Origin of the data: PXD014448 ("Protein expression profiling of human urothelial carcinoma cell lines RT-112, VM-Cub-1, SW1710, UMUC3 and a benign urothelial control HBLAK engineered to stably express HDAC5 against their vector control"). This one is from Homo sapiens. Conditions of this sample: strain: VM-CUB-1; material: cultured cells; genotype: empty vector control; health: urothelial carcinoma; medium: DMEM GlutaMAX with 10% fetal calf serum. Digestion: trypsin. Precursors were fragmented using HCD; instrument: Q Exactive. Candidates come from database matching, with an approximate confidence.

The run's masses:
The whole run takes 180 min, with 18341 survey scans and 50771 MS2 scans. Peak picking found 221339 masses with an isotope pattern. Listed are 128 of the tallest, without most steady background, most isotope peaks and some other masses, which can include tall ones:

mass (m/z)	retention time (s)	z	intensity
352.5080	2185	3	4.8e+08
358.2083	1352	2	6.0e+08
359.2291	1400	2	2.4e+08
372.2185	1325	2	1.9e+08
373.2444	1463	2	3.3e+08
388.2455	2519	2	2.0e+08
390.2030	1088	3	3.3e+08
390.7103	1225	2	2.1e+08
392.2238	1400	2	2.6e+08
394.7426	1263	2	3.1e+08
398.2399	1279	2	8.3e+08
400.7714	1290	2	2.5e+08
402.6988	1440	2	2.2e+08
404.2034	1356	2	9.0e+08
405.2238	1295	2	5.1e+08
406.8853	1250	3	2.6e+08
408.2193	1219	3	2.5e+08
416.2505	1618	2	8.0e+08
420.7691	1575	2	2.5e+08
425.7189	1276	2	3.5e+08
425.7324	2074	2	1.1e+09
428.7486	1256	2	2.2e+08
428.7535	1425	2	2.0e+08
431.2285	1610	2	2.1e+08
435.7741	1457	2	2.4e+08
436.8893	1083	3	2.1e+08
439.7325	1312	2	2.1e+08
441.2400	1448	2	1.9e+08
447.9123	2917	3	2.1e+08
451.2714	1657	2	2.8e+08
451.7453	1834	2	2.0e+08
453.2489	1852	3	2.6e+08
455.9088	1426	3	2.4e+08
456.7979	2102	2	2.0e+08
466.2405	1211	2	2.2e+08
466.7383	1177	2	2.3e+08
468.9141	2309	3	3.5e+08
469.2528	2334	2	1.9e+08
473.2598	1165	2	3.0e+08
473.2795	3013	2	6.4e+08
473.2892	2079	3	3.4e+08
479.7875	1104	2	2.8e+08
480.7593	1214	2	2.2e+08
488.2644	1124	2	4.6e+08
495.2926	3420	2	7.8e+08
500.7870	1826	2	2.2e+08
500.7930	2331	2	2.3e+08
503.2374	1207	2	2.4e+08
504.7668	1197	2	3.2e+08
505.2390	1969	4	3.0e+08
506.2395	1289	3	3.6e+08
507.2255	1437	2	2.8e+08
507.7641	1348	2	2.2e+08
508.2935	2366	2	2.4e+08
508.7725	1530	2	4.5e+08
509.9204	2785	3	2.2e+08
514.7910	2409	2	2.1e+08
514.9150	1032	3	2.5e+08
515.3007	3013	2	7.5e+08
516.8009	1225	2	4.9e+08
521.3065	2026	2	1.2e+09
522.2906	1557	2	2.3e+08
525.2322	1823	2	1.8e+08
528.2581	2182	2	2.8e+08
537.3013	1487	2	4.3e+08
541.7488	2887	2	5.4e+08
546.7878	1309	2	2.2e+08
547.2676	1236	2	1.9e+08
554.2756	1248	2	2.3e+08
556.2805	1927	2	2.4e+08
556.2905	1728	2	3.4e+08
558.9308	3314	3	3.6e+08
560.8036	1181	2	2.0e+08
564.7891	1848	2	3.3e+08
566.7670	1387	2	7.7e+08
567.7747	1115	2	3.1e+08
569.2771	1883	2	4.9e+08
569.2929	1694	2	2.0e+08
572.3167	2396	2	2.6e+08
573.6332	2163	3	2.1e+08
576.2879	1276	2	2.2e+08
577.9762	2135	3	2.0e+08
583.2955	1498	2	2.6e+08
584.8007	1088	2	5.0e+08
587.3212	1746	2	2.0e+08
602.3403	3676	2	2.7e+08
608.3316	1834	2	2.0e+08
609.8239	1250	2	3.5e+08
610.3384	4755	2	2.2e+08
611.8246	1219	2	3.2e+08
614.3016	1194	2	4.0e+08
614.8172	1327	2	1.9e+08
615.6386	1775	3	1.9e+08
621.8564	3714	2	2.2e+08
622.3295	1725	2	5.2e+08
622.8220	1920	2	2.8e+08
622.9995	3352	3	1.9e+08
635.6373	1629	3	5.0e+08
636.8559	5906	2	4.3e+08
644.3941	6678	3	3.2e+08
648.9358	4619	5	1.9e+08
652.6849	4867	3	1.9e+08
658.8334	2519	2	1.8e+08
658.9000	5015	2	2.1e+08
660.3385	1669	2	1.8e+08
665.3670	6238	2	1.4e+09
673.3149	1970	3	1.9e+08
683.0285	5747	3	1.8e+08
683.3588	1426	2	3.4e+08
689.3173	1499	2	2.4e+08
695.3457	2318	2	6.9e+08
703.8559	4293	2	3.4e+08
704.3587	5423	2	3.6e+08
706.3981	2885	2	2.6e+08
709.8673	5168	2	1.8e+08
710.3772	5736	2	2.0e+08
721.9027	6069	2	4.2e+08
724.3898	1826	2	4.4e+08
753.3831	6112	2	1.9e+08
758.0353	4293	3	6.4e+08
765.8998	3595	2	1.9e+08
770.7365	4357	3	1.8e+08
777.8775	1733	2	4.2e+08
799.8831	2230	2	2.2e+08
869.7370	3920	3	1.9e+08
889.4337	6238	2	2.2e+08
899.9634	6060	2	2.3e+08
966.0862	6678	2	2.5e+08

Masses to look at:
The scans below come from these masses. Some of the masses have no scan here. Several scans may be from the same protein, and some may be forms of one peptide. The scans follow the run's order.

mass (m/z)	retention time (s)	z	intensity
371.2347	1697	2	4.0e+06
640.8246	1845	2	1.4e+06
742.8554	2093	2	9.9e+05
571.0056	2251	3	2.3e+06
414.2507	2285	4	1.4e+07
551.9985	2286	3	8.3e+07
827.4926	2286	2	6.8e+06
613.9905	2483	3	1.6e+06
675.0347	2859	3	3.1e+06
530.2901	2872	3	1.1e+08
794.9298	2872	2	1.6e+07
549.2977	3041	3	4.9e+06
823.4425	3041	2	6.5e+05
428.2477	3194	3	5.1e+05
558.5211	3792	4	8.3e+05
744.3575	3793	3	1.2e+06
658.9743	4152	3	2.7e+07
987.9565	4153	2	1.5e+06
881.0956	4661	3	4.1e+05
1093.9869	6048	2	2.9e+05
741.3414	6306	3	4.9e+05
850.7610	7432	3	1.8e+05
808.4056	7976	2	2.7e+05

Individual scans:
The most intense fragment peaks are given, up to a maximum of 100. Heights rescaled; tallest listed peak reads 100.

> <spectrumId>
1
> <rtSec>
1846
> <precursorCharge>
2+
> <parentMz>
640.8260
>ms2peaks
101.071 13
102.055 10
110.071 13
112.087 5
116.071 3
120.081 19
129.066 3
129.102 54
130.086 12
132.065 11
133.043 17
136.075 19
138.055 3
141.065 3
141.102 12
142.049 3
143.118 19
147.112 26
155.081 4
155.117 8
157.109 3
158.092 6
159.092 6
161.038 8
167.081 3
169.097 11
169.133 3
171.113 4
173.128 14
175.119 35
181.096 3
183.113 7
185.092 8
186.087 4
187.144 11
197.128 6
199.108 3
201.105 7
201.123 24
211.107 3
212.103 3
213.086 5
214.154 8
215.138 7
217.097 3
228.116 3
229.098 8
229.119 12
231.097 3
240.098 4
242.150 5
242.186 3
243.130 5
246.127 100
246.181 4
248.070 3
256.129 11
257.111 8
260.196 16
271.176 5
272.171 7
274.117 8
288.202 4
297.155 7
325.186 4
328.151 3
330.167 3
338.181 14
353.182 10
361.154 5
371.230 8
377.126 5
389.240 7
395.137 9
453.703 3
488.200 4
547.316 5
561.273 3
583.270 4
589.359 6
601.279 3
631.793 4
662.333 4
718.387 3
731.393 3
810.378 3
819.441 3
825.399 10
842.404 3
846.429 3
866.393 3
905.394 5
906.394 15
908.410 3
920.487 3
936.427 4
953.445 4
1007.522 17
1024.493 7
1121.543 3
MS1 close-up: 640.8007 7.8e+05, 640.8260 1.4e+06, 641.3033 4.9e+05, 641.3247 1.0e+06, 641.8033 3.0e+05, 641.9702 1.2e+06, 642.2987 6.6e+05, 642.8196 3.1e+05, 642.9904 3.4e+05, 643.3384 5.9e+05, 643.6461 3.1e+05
Candidate sequences:
  C(cam)ISTTESIEIK (confidence 99%)
Ions assigned: 246.127 (a2) | 129.102 (y1-H2O) | 147.112 (y1) | 1007.522 (y9) | 133.043 (a1) | 260.196 (y2) | 130.086 (y1-NH3) | 102.055 (Imm-E) | 274.117 (b2) | 371.230 (y3-H2O) | 389.240 (y3) | 589.359 (y5) | 361.154 (b3) | 242.186 (y2-H2O) | 718.387 (y6) | 330.167 (int(ESI)) | 920.487 (y8) | 819.441 (y7)

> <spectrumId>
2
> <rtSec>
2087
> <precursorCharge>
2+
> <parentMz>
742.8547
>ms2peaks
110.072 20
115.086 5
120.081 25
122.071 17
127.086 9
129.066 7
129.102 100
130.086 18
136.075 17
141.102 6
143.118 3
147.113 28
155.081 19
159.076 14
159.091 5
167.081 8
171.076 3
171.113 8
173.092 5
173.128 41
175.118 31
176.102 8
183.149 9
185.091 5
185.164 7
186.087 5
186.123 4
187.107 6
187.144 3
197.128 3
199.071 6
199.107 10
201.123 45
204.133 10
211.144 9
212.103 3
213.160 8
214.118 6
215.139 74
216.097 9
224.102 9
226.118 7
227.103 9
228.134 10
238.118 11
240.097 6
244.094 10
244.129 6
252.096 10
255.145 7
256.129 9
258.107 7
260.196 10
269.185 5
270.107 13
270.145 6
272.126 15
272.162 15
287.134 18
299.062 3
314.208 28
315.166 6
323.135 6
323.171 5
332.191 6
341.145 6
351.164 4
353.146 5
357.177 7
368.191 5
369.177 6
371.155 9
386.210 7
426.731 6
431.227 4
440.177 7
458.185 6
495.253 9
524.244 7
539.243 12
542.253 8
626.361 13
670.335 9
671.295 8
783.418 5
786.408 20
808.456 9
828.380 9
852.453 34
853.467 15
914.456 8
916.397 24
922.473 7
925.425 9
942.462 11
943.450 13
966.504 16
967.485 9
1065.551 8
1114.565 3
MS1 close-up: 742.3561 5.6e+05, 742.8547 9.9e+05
Candidate sequences:
  TGQPSAPGDTSVNGPV with an M+1 precursor (confidence 85%)
  anything else (confidence 15%)
Ions assigned: 215.139 (y2) | 287.134 (b3) | 272.162 (y3) | 159.076 (b2) | 270.107 (b3-NH3) | 942.462 (y10) | 828.380 (y9-NH3) | 925.425 (y10-NH3) | 542.253 (b6) | 524.244 (b6-H2O) | 386.210 (y4) | 369.177 (y4-NH3) | 368.191 (y4-H2O) | 197.128 (y2-H2O)

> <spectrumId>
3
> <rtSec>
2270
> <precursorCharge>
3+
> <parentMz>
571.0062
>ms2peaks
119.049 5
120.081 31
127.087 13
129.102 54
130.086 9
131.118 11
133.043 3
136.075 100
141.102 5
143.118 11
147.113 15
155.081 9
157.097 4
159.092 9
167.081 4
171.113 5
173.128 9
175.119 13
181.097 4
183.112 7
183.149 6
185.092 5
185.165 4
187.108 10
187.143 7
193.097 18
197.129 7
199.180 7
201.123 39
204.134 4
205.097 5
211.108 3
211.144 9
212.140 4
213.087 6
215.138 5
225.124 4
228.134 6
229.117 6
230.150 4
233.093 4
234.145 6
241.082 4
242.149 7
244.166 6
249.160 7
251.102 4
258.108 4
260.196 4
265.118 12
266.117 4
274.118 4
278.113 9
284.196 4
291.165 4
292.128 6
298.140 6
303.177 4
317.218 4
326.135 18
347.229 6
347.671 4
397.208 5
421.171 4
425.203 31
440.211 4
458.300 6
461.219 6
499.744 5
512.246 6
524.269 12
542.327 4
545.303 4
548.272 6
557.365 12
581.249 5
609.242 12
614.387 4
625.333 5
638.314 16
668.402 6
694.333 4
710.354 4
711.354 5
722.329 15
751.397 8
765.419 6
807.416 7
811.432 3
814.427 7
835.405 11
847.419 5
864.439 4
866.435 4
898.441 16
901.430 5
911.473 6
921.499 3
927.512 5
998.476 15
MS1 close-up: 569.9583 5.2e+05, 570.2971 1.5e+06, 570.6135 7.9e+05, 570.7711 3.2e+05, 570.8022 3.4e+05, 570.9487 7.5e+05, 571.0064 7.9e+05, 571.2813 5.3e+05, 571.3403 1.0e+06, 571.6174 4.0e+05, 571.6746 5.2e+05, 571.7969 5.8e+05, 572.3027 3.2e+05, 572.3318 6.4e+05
Candidate sequences:
  KK(cam)ELEEIVQPIISK (confidence 20%)
  KKELEE(cam)IVQPIISK (confidence 5%)
  anything else (confidence 75%)
The site of the modification is ambiguous.
Ions assigned, assuming the first: 129.102 (y1-H2O) | 147.113 (y1) | 557.365 (y5) | 130.086 (y1-NH3) | 814.427 (b6) | 347.229 (y3) | 234.145 (y2) | 668.402 (y6-NH3) | 927.512 (b7)

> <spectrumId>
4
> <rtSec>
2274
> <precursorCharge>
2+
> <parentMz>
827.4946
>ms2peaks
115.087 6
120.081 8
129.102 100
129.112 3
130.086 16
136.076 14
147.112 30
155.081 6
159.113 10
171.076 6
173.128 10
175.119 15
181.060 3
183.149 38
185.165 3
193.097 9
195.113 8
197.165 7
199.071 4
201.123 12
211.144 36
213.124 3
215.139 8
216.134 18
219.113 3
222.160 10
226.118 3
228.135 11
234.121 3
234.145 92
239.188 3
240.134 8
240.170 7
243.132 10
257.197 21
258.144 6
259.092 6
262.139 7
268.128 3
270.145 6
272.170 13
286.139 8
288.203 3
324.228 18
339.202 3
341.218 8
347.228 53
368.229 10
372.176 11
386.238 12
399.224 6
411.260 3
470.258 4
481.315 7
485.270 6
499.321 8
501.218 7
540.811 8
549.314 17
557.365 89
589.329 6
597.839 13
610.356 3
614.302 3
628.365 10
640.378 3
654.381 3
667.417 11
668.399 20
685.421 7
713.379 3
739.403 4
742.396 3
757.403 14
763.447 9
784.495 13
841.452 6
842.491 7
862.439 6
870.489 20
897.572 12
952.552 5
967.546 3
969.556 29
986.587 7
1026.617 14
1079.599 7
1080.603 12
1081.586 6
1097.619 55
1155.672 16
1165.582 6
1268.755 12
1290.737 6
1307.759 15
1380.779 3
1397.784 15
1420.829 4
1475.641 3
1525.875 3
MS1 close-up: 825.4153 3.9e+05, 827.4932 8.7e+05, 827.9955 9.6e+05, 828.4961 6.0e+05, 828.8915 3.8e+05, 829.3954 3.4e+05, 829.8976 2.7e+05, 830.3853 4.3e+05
Candidate sequences:
  KKELEEIVQPIISK (confidence 99%)
Ions assigned: 129.102 (y1-H2O) | 234.145 (y2) | 557.365 (y5) | 1097.619 (b9) | 347.228 (y3) | 183.149 (int(PI-CO)) | 211.144 (int(PI)) | 147.112 (y1) | 969.556 (b8) | 257.197 (b2) | 668.399 (y6-NH3) | 870.489 (b7) | 324.228 (int(PII)) | 216.134 (y2-H2O) | 549.314 (b9 2+) | 130.086 (y1-NH3) | 1155.672 (y10) | 1307.759 (b11) | 1397.784 (y12) | 1026.617 (y9) | 757.403 (b6) | 597.839 (b10 2+) | 784.495 (y7) | 201.123 (int(IS)) | 386.238 (b3) | 1268.755 (y11) | 897.572 (y8) | 1080.603 (b9-NH3) | 667.417 (y6-H2O) | 228.135 (int(VQ)) | 372.176 (int(ELE)) | 243.132 (int(EL)) | 368.229 (b3-H2O) | 173.128 (int(IS-CO)) | 628.365 (b5) | 763.447 (y13 2+) | 341.218 (int(IVQ)) | 499.321 (b4) | 215.139 (int(EL-CO)) | 240.134 (int(KE-H2O)) | 842.491 (a7) | 481.315 (b4-H2O) | 1079.599 (b9-H2O) | 501.218 (int(ELEE)) | 685.421 (y6) | 240.170 (b2-NH3) | 1290.737 (b11-NH3) | 259.092 (int(EE)) | 258.144 (int(KE)) | 589.329 (b10-NH3 2+) | 470.258 (int(EIVQ)) | 1420.829 (b12) | 739.403 (b6-H2O) | 411.260 (int(PIIS)) | 1525.875 (y13) | 1380.779 (y12-NH3) | 226.118 (int(QP)) | 339.202 (int(QPI)) | 239.188 (b2-H2O) | 654.381 (b11 2+) | 610.356 (b5-H2O)

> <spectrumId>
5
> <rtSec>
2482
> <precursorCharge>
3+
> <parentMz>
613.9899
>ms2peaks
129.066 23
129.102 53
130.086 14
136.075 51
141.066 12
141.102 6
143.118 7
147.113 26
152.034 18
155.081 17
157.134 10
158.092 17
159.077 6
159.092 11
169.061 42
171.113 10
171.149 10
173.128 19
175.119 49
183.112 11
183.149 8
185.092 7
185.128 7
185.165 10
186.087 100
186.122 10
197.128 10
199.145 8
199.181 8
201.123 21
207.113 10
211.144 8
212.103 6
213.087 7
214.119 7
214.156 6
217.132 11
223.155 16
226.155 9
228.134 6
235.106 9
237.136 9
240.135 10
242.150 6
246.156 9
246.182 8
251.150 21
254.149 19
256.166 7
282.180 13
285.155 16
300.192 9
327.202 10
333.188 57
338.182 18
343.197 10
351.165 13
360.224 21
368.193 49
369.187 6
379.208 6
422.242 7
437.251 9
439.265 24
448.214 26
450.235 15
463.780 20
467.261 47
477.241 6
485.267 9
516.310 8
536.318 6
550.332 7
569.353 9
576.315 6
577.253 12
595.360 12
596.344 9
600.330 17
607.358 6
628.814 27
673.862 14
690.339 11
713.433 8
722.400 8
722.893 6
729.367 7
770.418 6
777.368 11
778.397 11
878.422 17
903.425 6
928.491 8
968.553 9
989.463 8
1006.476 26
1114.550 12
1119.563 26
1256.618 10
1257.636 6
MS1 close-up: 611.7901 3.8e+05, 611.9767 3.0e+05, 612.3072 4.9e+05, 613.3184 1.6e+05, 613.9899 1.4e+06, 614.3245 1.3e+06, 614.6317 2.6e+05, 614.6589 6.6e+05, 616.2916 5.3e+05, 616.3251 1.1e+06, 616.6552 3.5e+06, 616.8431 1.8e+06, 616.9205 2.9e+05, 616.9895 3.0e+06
Candidate sequences:
  GQVVTVHLQTSLEN(deam)GTR (confidence 99%)
Ions assigned: 186.087 (b2) | 333.188 (y3) | 175.119 (y1) | 467.261 (b5-H2O) | 169.061 (b2-NH3) | 628.814 (y11 2+) | 1119.563 (y10) | 1006.476 (y9) | 448.214 (y4) | 338.182 (int(TVH)) | 158.092 (a2) | 878.422 (y8) | 285.155 (b3) | 282.180 (int(VVT-H2O)) | 577.253 (y5) | 778.397 (y14 2+) | 690.339 (y6) | 777.368 (y7) | 343.197 (int(LQT)) | 1256.618 (y11) | 327.202 (int(QVV)) | 300.192 (int(VVT)) | 485.267 (b5) | 437.251 (int(VTVH)) | 379.208 (int(HLQ))

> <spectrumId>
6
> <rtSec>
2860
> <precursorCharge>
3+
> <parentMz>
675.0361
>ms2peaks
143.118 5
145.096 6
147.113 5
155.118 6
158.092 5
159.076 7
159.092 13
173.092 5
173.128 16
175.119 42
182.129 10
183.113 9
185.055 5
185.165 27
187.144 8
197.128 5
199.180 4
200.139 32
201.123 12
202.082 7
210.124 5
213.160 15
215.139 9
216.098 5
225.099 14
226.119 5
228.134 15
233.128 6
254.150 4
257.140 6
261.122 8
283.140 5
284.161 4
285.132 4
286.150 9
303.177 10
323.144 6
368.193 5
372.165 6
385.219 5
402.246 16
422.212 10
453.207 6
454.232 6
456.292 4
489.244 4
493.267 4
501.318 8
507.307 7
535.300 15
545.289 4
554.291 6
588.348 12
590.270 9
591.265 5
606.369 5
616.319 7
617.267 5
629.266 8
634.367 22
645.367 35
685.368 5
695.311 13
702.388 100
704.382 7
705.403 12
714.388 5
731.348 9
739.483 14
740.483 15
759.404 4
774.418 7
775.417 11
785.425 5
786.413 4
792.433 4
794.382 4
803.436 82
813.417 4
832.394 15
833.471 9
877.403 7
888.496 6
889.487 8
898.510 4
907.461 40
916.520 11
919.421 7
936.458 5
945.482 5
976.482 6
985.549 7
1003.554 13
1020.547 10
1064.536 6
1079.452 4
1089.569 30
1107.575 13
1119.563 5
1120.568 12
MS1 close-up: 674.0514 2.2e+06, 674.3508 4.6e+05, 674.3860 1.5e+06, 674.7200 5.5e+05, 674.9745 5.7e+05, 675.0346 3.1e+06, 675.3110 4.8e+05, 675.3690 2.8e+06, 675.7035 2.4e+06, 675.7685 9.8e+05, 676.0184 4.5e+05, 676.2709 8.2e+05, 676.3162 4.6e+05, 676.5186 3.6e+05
Candidate sequences:
  LVANHVASDISLTGGSVVQR (confidence 99%)
Ions assigned: 702.388 (y7) | 803.436 (y8) | 175.119 (y1) | 907.461 (b9) | 645.367 (y6) | 200.139 (int(VQ-CO)) | 1089.569 (b11-H2O) | 185.165 (a2) | 634.367 (b6) | 173.128 (int(IS-CO)) | 402.246 (y3) | 228.134 (int(VQ)) | 535.300 (b5) | 213.160 (b2) | 1107.575 (b11) | 1003.554 (y10) | 705.403 (b7) | 201.123 (int(IS)) | 588.348 (y5) | 916.520 (y9) | 775.417 (b8-NH3) | 303.177 (y2) | 1020.547 (b10) | 422.212 (int(VANH)) | 215.139 (int(LT)) | 183.113 (int(IS-H2O)) | 286.150 (y2-NH3) | 501.318 (y4) | 187.144 (int(LT-CO)) | 159.076 (int(AS)) | 774.418 (b8-H2O) | 507.307 (a5) | 202.082 (int(GGS)) | 985.549 (y10-H2O) | 323.144 (int(ANH)) | 454.232 (b9 2+) | 554.291 (b11 2+) | 197.128 (int(LT-H2O)) | 158.092 (y1-NH3) | 606.369 (a6) | 785.425 (y8-H2O) | 385.219 (y3-NH3) | 685.368 (y7-NH3) | 216.098 (int(TGG)) | 792.433 (b8) | 898.510 (y9-H2O) | 786.413 (y8-NH3) | 545.289 (b11-H2O 2+)

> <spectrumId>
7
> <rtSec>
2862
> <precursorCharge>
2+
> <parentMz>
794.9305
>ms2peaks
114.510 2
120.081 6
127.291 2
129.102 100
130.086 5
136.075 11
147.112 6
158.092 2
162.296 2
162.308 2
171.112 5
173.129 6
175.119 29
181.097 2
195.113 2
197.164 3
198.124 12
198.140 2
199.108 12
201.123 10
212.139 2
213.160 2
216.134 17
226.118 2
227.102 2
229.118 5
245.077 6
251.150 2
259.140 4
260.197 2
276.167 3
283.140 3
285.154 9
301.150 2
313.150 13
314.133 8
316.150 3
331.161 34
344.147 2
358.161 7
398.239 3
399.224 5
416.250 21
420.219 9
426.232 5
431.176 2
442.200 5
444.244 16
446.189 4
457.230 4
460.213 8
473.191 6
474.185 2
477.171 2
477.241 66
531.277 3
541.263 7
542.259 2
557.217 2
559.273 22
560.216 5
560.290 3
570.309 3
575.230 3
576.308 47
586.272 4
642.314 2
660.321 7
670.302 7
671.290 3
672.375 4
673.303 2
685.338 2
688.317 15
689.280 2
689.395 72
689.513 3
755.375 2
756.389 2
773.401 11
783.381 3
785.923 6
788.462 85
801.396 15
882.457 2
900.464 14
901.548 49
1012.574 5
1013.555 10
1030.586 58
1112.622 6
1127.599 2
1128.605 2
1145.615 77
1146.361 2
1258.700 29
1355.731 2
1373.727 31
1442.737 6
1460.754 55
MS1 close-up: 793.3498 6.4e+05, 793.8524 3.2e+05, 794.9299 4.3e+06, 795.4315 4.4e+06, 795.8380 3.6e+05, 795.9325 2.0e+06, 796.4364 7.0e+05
Candidate sequences:
  KSDIDEIVLVGGSTR (confidence 99%)
Ions assigned: 788.462 (y8) | 1145.615 (y11) | 689.395 (y7) | 477.241 (y5) | 1030.586 (y10) | 1460.754 (y14) | 901.548 (y9) | 576.308 (y6) | 331.161 (b3) | 1373.727 (y13) | 175.119 (y1) | 1258.700 (y12) | 559.273 (b5) | 416.250 (a4) | 216.134 (b2) | 444.244 (b4) | 801.396 (b7) | 688.317 (b6) | 900.464 (b8) | 313.150 (b3-H2O) | 198.124 (b2-H2O) | 199.108 (b2-NH3) | 773.401 (a7) | 1013.555 (b9) | 201.123 (int(DI-CO)) | 420.219 (y4) | 314.133 (b3-NH3) | 460.213 (y5-NH3) | 358.161 (int(IDE)) | 541.263 (b5-H2O) | 660.321 (a6) | 670.302 (b6-H2O) | 1112.622 (b10) | 1442.737 (y14-H2O) | 473.191 (int(DIDE)) | 785.923 (prec-H2O 2+) | 245.077 (int(DE)) | 229.118 (int(DI)) | 1012.574 (y10-H2O) | 426.232 (b4-H2O) | 259.140 (y2-NH3) | 457.230 (int(DEIV)) | 672.375 (y7-NH3) | 671.290 (b6-NH3) | 276.167 (y2) | 316.150 (int(SDI)) | 531.277 (a5) | 783.381 (b7-H2O) | 158.092 (y1-NH3) | 213.160 (int(IV)) | 344.147 (int(DID)) | 431.176 (int(SDID)) | 1128.605 (y11-H2O iso1) | 1127.599 (y11-H2O) | 1355.731 (y13-H2O) | 882.457 (b8-H2O) | 301.150 (int(VGGS))

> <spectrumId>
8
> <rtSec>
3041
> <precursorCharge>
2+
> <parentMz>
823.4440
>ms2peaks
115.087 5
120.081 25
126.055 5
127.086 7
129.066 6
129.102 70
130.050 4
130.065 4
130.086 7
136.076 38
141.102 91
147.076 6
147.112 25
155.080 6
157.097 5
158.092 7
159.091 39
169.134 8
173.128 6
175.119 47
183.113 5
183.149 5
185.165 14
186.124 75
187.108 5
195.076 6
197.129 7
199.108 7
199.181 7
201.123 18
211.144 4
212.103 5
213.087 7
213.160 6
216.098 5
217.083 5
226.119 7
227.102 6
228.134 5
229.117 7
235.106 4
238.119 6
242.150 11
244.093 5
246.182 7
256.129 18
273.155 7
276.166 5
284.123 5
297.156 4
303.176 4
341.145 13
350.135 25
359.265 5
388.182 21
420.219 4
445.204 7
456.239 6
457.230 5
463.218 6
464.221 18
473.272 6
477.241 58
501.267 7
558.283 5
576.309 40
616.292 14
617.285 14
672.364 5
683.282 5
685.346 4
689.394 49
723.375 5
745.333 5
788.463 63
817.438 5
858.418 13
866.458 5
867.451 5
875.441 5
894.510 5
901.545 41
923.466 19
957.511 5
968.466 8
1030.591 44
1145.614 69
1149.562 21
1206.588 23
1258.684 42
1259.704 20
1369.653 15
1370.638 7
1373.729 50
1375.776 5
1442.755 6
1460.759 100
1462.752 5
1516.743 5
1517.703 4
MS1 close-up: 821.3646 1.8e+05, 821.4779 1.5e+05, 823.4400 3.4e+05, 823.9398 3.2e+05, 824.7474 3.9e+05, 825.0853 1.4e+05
Compared with scan 7, the neutral mass is about 57.03 Da heavier. Recurring here: that scan's y6, y7, y8, y9, y10, y11, y13 and y14. Shifted by that mass: that scan's b2 to 273.155, b3 to 388.182, b4 to 501.267, b5 to 616.292, b6 to 745.333.
Candidate sequences:
  (cam)-KSDIDEIVLVGGSTR (confidence 85%)
  anything else (confidence 15%)
Ions assigned: 1460.759 (y14) | 186.124 (b1) | 129.102 (int(VG-CO)) | 1145.614 (y11) | 788.463 (y8) | 477.241 (y5) | 1373.729 (y13) | 689.394 (y7) | 175.119 (y1) | 1030.591 (y10) | 901.545 (y9) | 576.309 (y6) | 388.182 (b3) | 256.129 (b2-NH3) | 201.123 (int(DI-CO)) | 616.292 (b5) | 185.165 (int(IV-CO)) | 858.418 (b7) | 158.092 (y1-NH3) | 273.155 (b2) | 229.117 (int(DI)) | 501.267 (b4) | 1442.755 (y14-H2O) | 473.272 (a4) | 213.160 (int(IV)) | 672.364 (y7-NH3) | 457.230 (int(DEIV)) | 276.166 (y2) | 157.097 (int(VG)) | 745.333 (b6) | 420.219 (y4)

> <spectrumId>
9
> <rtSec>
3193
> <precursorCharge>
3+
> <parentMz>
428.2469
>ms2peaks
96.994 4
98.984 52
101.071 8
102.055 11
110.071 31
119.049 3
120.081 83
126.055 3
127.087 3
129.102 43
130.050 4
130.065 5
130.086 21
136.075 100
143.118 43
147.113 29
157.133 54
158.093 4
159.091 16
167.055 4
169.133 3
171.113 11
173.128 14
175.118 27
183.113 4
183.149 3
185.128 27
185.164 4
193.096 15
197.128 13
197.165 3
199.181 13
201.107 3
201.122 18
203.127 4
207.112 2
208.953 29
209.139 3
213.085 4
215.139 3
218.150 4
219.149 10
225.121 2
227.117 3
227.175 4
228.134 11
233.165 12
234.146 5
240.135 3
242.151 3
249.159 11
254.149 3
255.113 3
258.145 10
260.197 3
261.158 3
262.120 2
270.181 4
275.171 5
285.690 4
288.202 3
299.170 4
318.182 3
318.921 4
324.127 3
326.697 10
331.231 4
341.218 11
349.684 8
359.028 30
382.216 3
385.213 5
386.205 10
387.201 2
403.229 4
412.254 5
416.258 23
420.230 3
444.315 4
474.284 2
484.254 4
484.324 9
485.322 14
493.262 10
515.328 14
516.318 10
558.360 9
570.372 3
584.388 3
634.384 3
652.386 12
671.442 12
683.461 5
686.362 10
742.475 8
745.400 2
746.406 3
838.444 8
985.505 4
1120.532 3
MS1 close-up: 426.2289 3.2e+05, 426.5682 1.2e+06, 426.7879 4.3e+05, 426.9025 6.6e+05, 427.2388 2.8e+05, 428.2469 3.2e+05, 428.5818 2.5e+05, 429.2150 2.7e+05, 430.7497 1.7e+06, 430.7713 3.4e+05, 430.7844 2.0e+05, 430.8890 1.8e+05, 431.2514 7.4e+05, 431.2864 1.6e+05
Candidate sequences:
  LALFGEHVGALR (confidence 99%)
Ions assigned: 120.081 (Imm-F) | 157.133 (a2) | 110.071 (Imm-H) | 185.128 (b2) | 175.118 (y1) | 416.258 (y4) | 515.328 (y5) | 652.386 (y6) | 228.134 (int(VGA)) | 341.218 (int(VGAL)) | 102.055 (Imm-E) | 493.262 (y9 2+) | 326.697 (y6 2+) | 838.444 (y8) | 484.254 (y9-H2O 2+) | 158.093 (y1-NH3) | 318.182 (y6-NH3 2+) | 242.151 (int(GAL)) | 288.202 (y2) | 382.216 (y7-H2O 2+) | 324.127 (int(GEH))
Further peaks fit a co-eluting peptide: LAINLLAK, charge 2, m/z 428.29; its peaks: 147.113 (y1) | 218.150 (y2) | 331.231 (y3) | 412.254 (b4) | 444.315 (y4) | 558.360 (y5) | 671.442 (y6) | 742.475 (y7)

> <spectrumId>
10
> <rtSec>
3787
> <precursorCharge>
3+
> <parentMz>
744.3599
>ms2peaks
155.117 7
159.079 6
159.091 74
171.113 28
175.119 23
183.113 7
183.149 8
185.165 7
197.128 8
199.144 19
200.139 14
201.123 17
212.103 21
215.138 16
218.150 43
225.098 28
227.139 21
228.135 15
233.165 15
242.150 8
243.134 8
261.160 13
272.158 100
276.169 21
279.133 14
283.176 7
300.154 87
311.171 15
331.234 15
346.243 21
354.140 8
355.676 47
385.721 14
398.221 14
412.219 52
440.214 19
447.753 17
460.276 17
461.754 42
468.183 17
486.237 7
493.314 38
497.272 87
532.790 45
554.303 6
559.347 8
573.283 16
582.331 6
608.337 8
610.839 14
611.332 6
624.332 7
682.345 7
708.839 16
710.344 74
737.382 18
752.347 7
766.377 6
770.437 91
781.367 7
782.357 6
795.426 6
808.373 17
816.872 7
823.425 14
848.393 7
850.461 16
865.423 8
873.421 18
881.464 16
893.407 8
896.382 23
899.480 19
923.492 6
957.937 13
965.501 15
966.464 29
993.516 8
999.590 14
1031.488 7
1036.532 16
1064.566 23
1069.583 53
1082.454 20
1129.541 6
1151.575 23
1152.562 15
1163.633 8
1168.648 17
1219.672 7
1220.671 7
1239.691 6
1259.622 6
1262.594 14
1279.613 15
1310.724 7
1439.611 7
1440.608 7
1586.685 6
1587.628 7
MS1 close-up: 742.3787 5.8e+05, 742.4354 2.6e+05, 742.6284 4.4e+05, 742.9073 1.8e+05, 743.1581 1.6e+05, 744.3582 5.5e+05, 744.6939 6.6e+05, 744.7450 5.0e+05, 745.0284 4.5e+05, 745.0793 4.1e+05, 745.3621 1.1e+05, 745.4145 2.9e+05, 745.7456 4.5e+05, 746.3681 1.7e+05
Candidate sequences:
  (cam)-IEWLESHQDADIEDFKAK (confidence 85%)
  anything else (confidence 15%)
Ions assigned: 272.158 (a2) | 300.154 (b2) | 710.344 (b5-H2O) | 159.091 (Imm-W) | 218.150 (y2) | 493.314 (y4) | 966.464 (y16 2+) | 171.113 (b1) | 1151.575 (y10) | 346.243 (y3) | 737.382 (y6) | 873.421 (y15 2+) | 201.123 (y2-NH3) | 468.183 (int(SHQD)) | 808.373 (y14-NH3 2+) | 1036.532 (y9) | 850.461 (y7) | 708.839 (y12 2+) | 965.501 (y8) | 1279.613 (y11) | 200.139 (y2-H2O) | 1262.594 (y11-NH3) | 957.937 (y16-NH3 2+) | 608.337 (y5) | 354.140 (int(ESH)) | 752.347 (y13 2+) | 816.872 (y14 2+) | 486.237 (b3)

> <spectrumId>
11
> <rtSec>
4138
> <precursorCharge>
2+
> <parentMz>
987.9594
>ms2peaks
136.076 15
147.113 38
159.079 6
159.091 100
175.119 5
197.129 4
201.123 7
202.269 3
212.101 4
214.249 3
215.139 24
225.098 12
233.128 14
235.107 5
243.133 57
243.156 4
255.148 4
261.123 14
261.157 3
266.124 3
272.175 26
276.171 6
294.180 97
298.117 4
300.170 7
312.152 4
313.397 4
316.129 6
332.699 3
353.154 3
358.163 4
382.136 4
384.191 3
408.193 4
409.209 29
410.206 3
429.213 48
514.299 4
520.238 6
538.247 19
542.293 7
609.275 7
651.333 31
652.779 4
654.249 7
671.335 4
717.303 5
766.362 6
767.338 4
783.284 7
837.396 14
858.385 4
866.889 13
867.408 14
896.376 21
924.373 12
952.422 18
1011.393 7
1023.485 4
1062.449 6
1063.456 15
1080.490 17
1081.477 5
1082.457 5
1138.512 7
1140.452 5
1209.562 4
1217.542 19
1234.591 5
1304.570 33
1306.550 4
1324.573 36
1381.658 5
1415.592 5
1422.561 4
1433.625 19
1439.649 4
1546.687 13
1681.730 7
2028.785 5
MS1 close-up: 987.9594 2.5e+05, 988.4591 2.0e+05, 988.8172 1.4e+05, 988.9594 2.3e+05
Candidate sequences:
  IEWLESHQDADIEDFK (confidence 99%)
Ions assigned: 159.091 (Imm-W) | 294.180 (y2) | 243.133 (b2) | 429.213 (b3) | 147.113 (y1) | 1324.573 (b11) | 1304.570 (y11) | 651.333 (y5) | 409.209 (y3) | 272.175 (int(WL-CO)) | 215.139 (a2) | 1433.625 (y12) | 1217.542 (y10) | 538.247 (y4) | 952.422 (y8) | 1080.490 (y9) | 1063.456 (y9-NH3) | 837.396 (y7) | 866.889 (y14 2+) | 1546.687 (y13) | 225.098 (int(SH)) | 1681.730 (b14) | 1138.512 (b9) | 609.275 (y10 2+) | 542.293 (b4) | 300.170 (int(WL)) | 520.238 (y4-H2O) | 276.171 (y2-H2O) | 316.129 (int(EW)) | 766.362 (y6) | 717.303 (y12 2+) | 1415.592 (y12-H2O) | 1209.562 (b10) | 1306.550 (b11-H2O) | 652.779 (y11 2+) | 298.117 (int(EW-H2O)) | 1023.485 (b8) | 514.299 (a4) | 671.335 (b5) | 858.385 (y14-NH3 2+) | 353.154 (int(SHQ)) | 266.124 (int(HQ))

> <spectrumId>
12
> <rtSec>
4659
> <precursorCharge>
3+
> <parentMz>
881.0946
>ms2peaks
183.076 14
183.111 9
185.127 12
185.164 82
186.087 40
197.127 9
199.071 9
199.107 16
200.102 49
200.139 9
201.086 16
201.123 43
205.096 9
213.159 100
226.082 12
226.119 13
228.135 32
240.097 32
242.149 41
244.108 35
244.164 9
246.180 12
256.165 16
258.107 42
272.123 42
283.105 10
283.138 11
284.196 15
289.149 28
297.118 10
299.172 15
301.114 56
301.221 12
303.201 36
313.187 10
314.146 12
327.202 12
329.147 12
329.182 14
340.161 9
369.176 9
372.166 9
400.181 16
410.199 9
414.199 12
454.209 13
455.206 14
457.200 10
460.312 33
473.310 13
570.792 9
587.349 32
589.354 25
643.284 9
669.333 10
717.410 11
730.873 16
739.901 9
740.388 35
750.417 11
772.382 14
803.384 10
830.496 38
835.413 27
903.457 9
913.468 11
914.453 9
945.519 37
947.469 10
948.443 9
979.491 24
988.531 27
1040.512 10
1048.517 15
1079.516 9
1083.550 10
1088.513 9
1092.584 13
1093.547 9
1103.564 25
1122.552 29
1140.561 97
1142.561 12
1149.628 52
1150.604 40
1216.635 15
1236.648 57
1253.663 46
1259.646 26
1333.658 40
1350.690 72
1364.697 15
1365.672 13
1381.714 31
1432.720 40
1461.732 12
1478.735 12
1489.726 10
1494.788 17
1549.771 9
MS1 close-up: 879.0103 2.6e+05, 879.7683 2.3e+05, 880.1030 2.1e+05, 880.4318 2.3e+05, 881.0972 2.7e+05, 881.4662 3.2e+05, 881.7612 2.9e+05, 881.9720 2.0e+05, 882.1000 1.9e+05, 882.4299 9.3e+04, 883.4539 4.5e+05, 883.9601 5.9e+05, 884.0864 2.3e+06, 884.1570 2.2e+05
Candidate sequences: no confident match

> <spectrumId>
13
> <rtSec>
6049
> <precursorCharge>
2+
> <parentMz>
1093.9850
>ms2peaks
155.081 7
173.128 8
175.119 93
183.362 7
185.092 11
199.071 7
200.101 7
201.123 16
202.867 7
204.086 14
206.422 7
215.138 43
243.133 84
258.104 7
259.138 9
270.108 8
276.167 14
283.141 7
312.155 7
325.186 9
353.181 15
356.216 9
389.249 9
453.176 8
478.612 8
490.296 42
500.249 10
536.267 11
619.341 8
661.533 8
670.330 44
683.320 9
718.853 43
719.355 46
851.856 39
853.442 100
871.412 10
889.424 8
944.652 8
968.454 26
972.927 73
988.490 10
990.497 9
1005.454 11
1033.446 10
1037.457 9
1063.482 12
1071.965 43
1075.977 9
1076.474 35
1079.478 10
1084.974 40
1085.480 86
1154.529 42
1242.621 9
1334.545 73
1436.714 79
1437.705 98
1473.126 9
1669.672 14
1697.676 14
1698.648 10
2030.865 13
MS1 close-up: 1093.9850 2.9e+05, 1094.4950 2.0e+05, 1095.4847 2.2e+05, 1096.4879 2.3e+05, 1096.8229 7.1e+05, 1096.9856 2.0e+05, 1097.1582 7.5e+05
Candidate sequences:
  IEIESFYEGEDFSETLTR + a sodium ion in place of a proton (+21.982 Da) (site open) (confidence 90%)
Ions assigned: 853.442 (y7) | 175.119 (y1) | 1085.480 (prec-NH3 2+) | 243.133 (b2) | 1334.545 (b11) | 972.927 (y16 2+) | 719.355 (b6) | 215.138 (a2) | 1154.529 (y10) | 490.296 (y4) | 1084.974 (prec-H2O 2+) | 851.856 (y14 2+) | 968.454 (y8) | 1697.676 (b14) | 1669.672 (a14) | 276.167 (y2) | 1005.454 (a8) | 1033.446 (b8) | 1037.457 (y17 2+) | 389.249 (y3) | 259.138 (y2-NH3) | 356.216 (b3) | 619.341 (y5)

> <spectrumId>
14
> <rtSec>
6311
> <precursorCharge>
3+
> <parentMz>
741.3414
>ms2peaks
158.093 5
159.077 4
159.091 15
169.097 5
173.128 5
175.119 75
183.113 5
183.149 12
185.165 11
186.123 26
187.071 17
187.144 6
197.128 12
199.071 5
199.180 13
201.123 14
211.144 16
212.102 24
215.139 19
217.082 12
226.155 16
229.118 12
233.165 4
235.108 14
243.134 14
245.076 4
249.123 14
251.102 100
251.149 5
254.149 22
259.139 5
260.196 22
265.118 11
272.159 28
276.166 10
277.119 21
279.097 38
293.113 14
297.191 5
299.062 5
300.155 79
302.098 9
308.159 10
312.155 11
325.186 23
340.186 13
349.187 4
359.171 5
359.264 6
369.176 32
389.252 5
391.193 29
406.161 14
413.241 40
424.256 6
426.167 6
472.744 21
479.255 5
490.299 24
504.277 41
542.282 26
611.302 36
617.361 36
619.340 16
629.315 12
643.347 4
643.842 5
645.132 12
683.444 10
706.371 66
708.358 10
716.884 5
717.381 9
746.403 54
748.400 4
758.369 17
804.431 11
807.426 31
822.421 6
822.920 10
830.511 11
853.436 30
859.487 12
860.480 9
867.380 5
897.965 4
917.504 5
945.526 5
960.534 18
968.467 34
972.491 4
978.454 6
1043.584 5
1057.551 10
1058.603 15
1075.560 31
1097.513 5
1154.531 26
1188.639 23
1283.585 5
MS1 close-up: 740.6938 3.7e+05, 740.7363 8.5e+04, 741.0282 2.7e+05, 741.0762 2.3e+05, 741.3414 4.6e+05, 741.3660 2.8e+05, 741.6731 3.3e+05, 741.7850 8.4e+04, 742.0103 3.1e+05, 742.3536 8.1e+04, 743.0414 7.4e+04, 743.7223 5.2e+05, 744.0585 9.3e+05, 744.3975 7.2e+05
Compared with scan 13, this peptide measures about 35.05 Da heavier. Shared peaks include scan 13's y1, y2, y3, y4, y5, y7, y8 and y10.
Candidate sequences:
  (cam)-IEIESFYEGEDFSETLTR (confidence 75%)
  anything else (confidence 25%)
Ions assigned: 300.155 (b2) | 175.119 (y1) | 706.371 (y6) | 413.241 (b3) | 611.302 (b5-H2O) | 968.467 (y8) | 853.436 (y7) | 272.159 (a2) | 1154.531 (y10) | 186.123 (y3-H2O 2+) | 542.282 (b4) | 490.299 (y4) | 758.369 (b6-H2O) | 619.340 (y5) | 629.315 (b5) | 276.166 (y2) | 302.098 (int(GED)) | 389.252 (y3) | 1283.585 (y11) | 158.093 (y1-NH3) | 1097.513 (y9) | 259.139 (y2-NH3)

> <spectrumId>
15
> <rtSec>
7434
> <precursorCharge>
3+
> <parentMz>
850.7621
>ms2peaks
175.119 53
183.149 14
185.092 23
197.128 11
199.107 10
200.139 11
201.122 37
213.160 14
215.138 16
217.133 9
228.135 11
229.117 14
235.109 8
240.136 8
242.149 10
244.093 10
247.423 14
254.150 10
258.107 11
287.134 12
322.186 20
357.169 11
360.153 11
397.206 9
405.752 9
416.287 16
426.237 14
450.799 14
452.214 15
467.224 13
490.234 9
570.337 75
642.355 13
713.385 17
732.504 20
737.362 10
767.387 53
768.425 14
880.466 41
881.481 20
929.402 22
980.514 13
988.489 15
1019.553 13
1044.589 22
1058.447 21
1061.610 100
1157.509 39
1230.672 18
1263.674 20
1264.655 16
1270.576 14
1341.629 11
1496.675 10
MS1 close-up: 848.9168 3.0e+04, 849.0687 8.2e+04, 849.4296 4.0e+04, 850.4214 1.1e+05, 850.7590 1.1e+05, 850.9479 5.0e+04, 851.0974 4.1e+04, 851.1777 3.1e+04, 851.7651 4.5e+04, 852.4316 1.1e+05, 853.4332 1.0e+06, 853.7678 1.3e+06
Candidate sequences:
  AHLSMVQIITGQLVESFDEEFR with an M+1 precursor (confidence 90%)
Ions assigned: 175.119 (y1) | 767.387 (b7) | 880.466 (b8) | 1157.509 (y9) | 929.402 (y7) | 1058.447 (y8) | 322.186 (b3) | 1270.576 (y10) | 287.134 (int(TGQ))

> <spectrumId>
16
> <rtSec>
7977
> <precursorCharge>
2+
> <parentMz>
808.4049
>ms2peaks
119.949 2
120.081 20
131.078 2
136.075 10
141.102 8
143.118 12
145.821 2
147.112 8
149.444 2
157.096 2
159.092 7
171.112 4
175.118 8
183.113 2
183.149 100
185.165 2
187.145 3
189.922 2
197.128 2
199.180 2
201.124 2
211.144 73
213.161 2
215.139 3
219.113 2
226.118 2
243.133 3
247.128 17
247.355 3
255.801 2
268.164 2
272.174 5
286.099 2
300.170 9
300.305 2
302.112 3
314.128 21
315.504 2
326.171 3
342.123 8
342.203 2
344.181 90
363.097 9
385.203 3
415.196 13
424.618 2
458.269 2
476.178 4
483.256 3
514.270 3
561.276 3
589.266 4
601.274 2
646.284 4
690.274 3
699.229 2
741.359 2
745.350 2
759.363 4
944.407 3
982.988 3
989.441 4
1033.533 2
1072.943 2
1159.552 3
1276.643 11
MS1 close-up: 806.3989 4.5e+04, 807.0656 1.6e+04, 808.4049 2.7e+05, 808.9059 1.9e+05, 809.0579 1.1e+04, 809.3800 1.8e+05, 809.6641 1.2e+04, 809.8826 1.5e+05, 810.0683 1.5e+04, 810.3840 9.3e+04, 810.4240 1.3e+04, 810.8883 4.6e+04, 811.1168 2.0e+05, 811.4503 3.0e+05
Candidate sequences:
  LWDVSC(cam)DLLGLPID (confidence 99%)
Ions assigned: 344.181 (y3) | 247.128 (y2) | 415.196 (b3) | 363.097 (int(SC(cam)D)) | 300.170 (b2) | 159.092 (Imm-W) | 272.174 (a2) | 476.178 (int(SC(cam)DL)) | 989.441 (b8) | 326.171 (y3-H2O) | 1159.552 (b10) | 514.270 (b4) | 342.203 (int(DLL)) | 268.164 (int(GLP))

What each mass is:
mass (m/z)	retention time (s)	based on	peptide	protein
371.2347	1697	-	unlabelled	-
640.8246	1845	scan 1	C(cam)ISTTESIEIK	CPSF2
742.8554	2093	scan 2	TGQPSAPGDTSVNGPV with an M+1 precursor	-
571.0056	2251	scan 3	KK(cam)ELEEIVQPIISK (only a guess)	HSPA5, if the peptide is right
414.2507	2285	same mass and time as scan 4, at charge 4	KKELEEIVQPIISK	HSPA5
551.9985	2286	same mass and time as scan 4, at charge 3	KKELEEIVQPIISK	HSPA5
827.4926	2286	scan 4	KKELEEIVQPIISK	HSPA5
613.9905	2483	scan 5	GQVVTVHLQTSLEN(deam)GTR	FKBP8
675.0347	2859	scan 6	LVANHVASDISLTGGSVVQR	SEL1L
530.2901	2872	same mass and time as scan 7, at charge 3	KSDIDEIVLVGGSTR	HSPA5
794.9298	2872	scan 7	KSDIDEIVLVGGSTR	HSPA5
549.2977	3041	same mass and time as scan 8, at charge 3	(cam)-KSDIDEIVLVGGSTR	HSPA5
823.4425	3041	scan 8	(cam)-KSDIDEIVLVGGSTR	HSPA5
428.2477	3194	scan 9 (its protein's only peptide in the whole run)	LALFGEHVGALR	RPAP1 (rests on one peptide)
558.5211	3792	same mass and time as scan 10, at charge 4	(cam)-IEWLESHQDADIEDFKAK	HSPA5
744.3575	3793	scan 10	(cam)-IEWLESHQDADIEDFKAK	HSPA5
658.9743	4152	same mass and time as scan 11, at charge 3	IEWLESHQDADIEDFK	HSPA5
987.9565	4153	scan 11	IEWLESHQDADIEDFK	HSPA5
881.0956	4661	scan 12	unlabelled	-
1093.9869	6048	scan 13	IEIESFYEGEDFSETLTR with a sodium ion in place of a proton (+21.982 Da); the site is not settled	HSPA5
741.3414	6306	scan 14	(cam)-IEIESFYEGEDFSETLTR (uncertain)	HSPA5, if the peptide is right
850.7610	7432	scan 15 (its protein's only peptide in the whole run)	AHLSMVQIITGQLVESFDEEFR with an M+1 precursor	FAM83B (rests on one peptide)
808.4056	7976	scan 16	LWDVSC(cam)DLLGLPID	RDH11

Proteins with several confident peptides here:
- Scans 4, 7, 8, 10, 11 and 13: 5 peptides of Endoplasmic reticulum chaperone BiP (HSPA5, P11021). These scans cover residues 307-324, 353-367 and 602-633 of its 654 residues. Scans 3 and 14 may belong here too.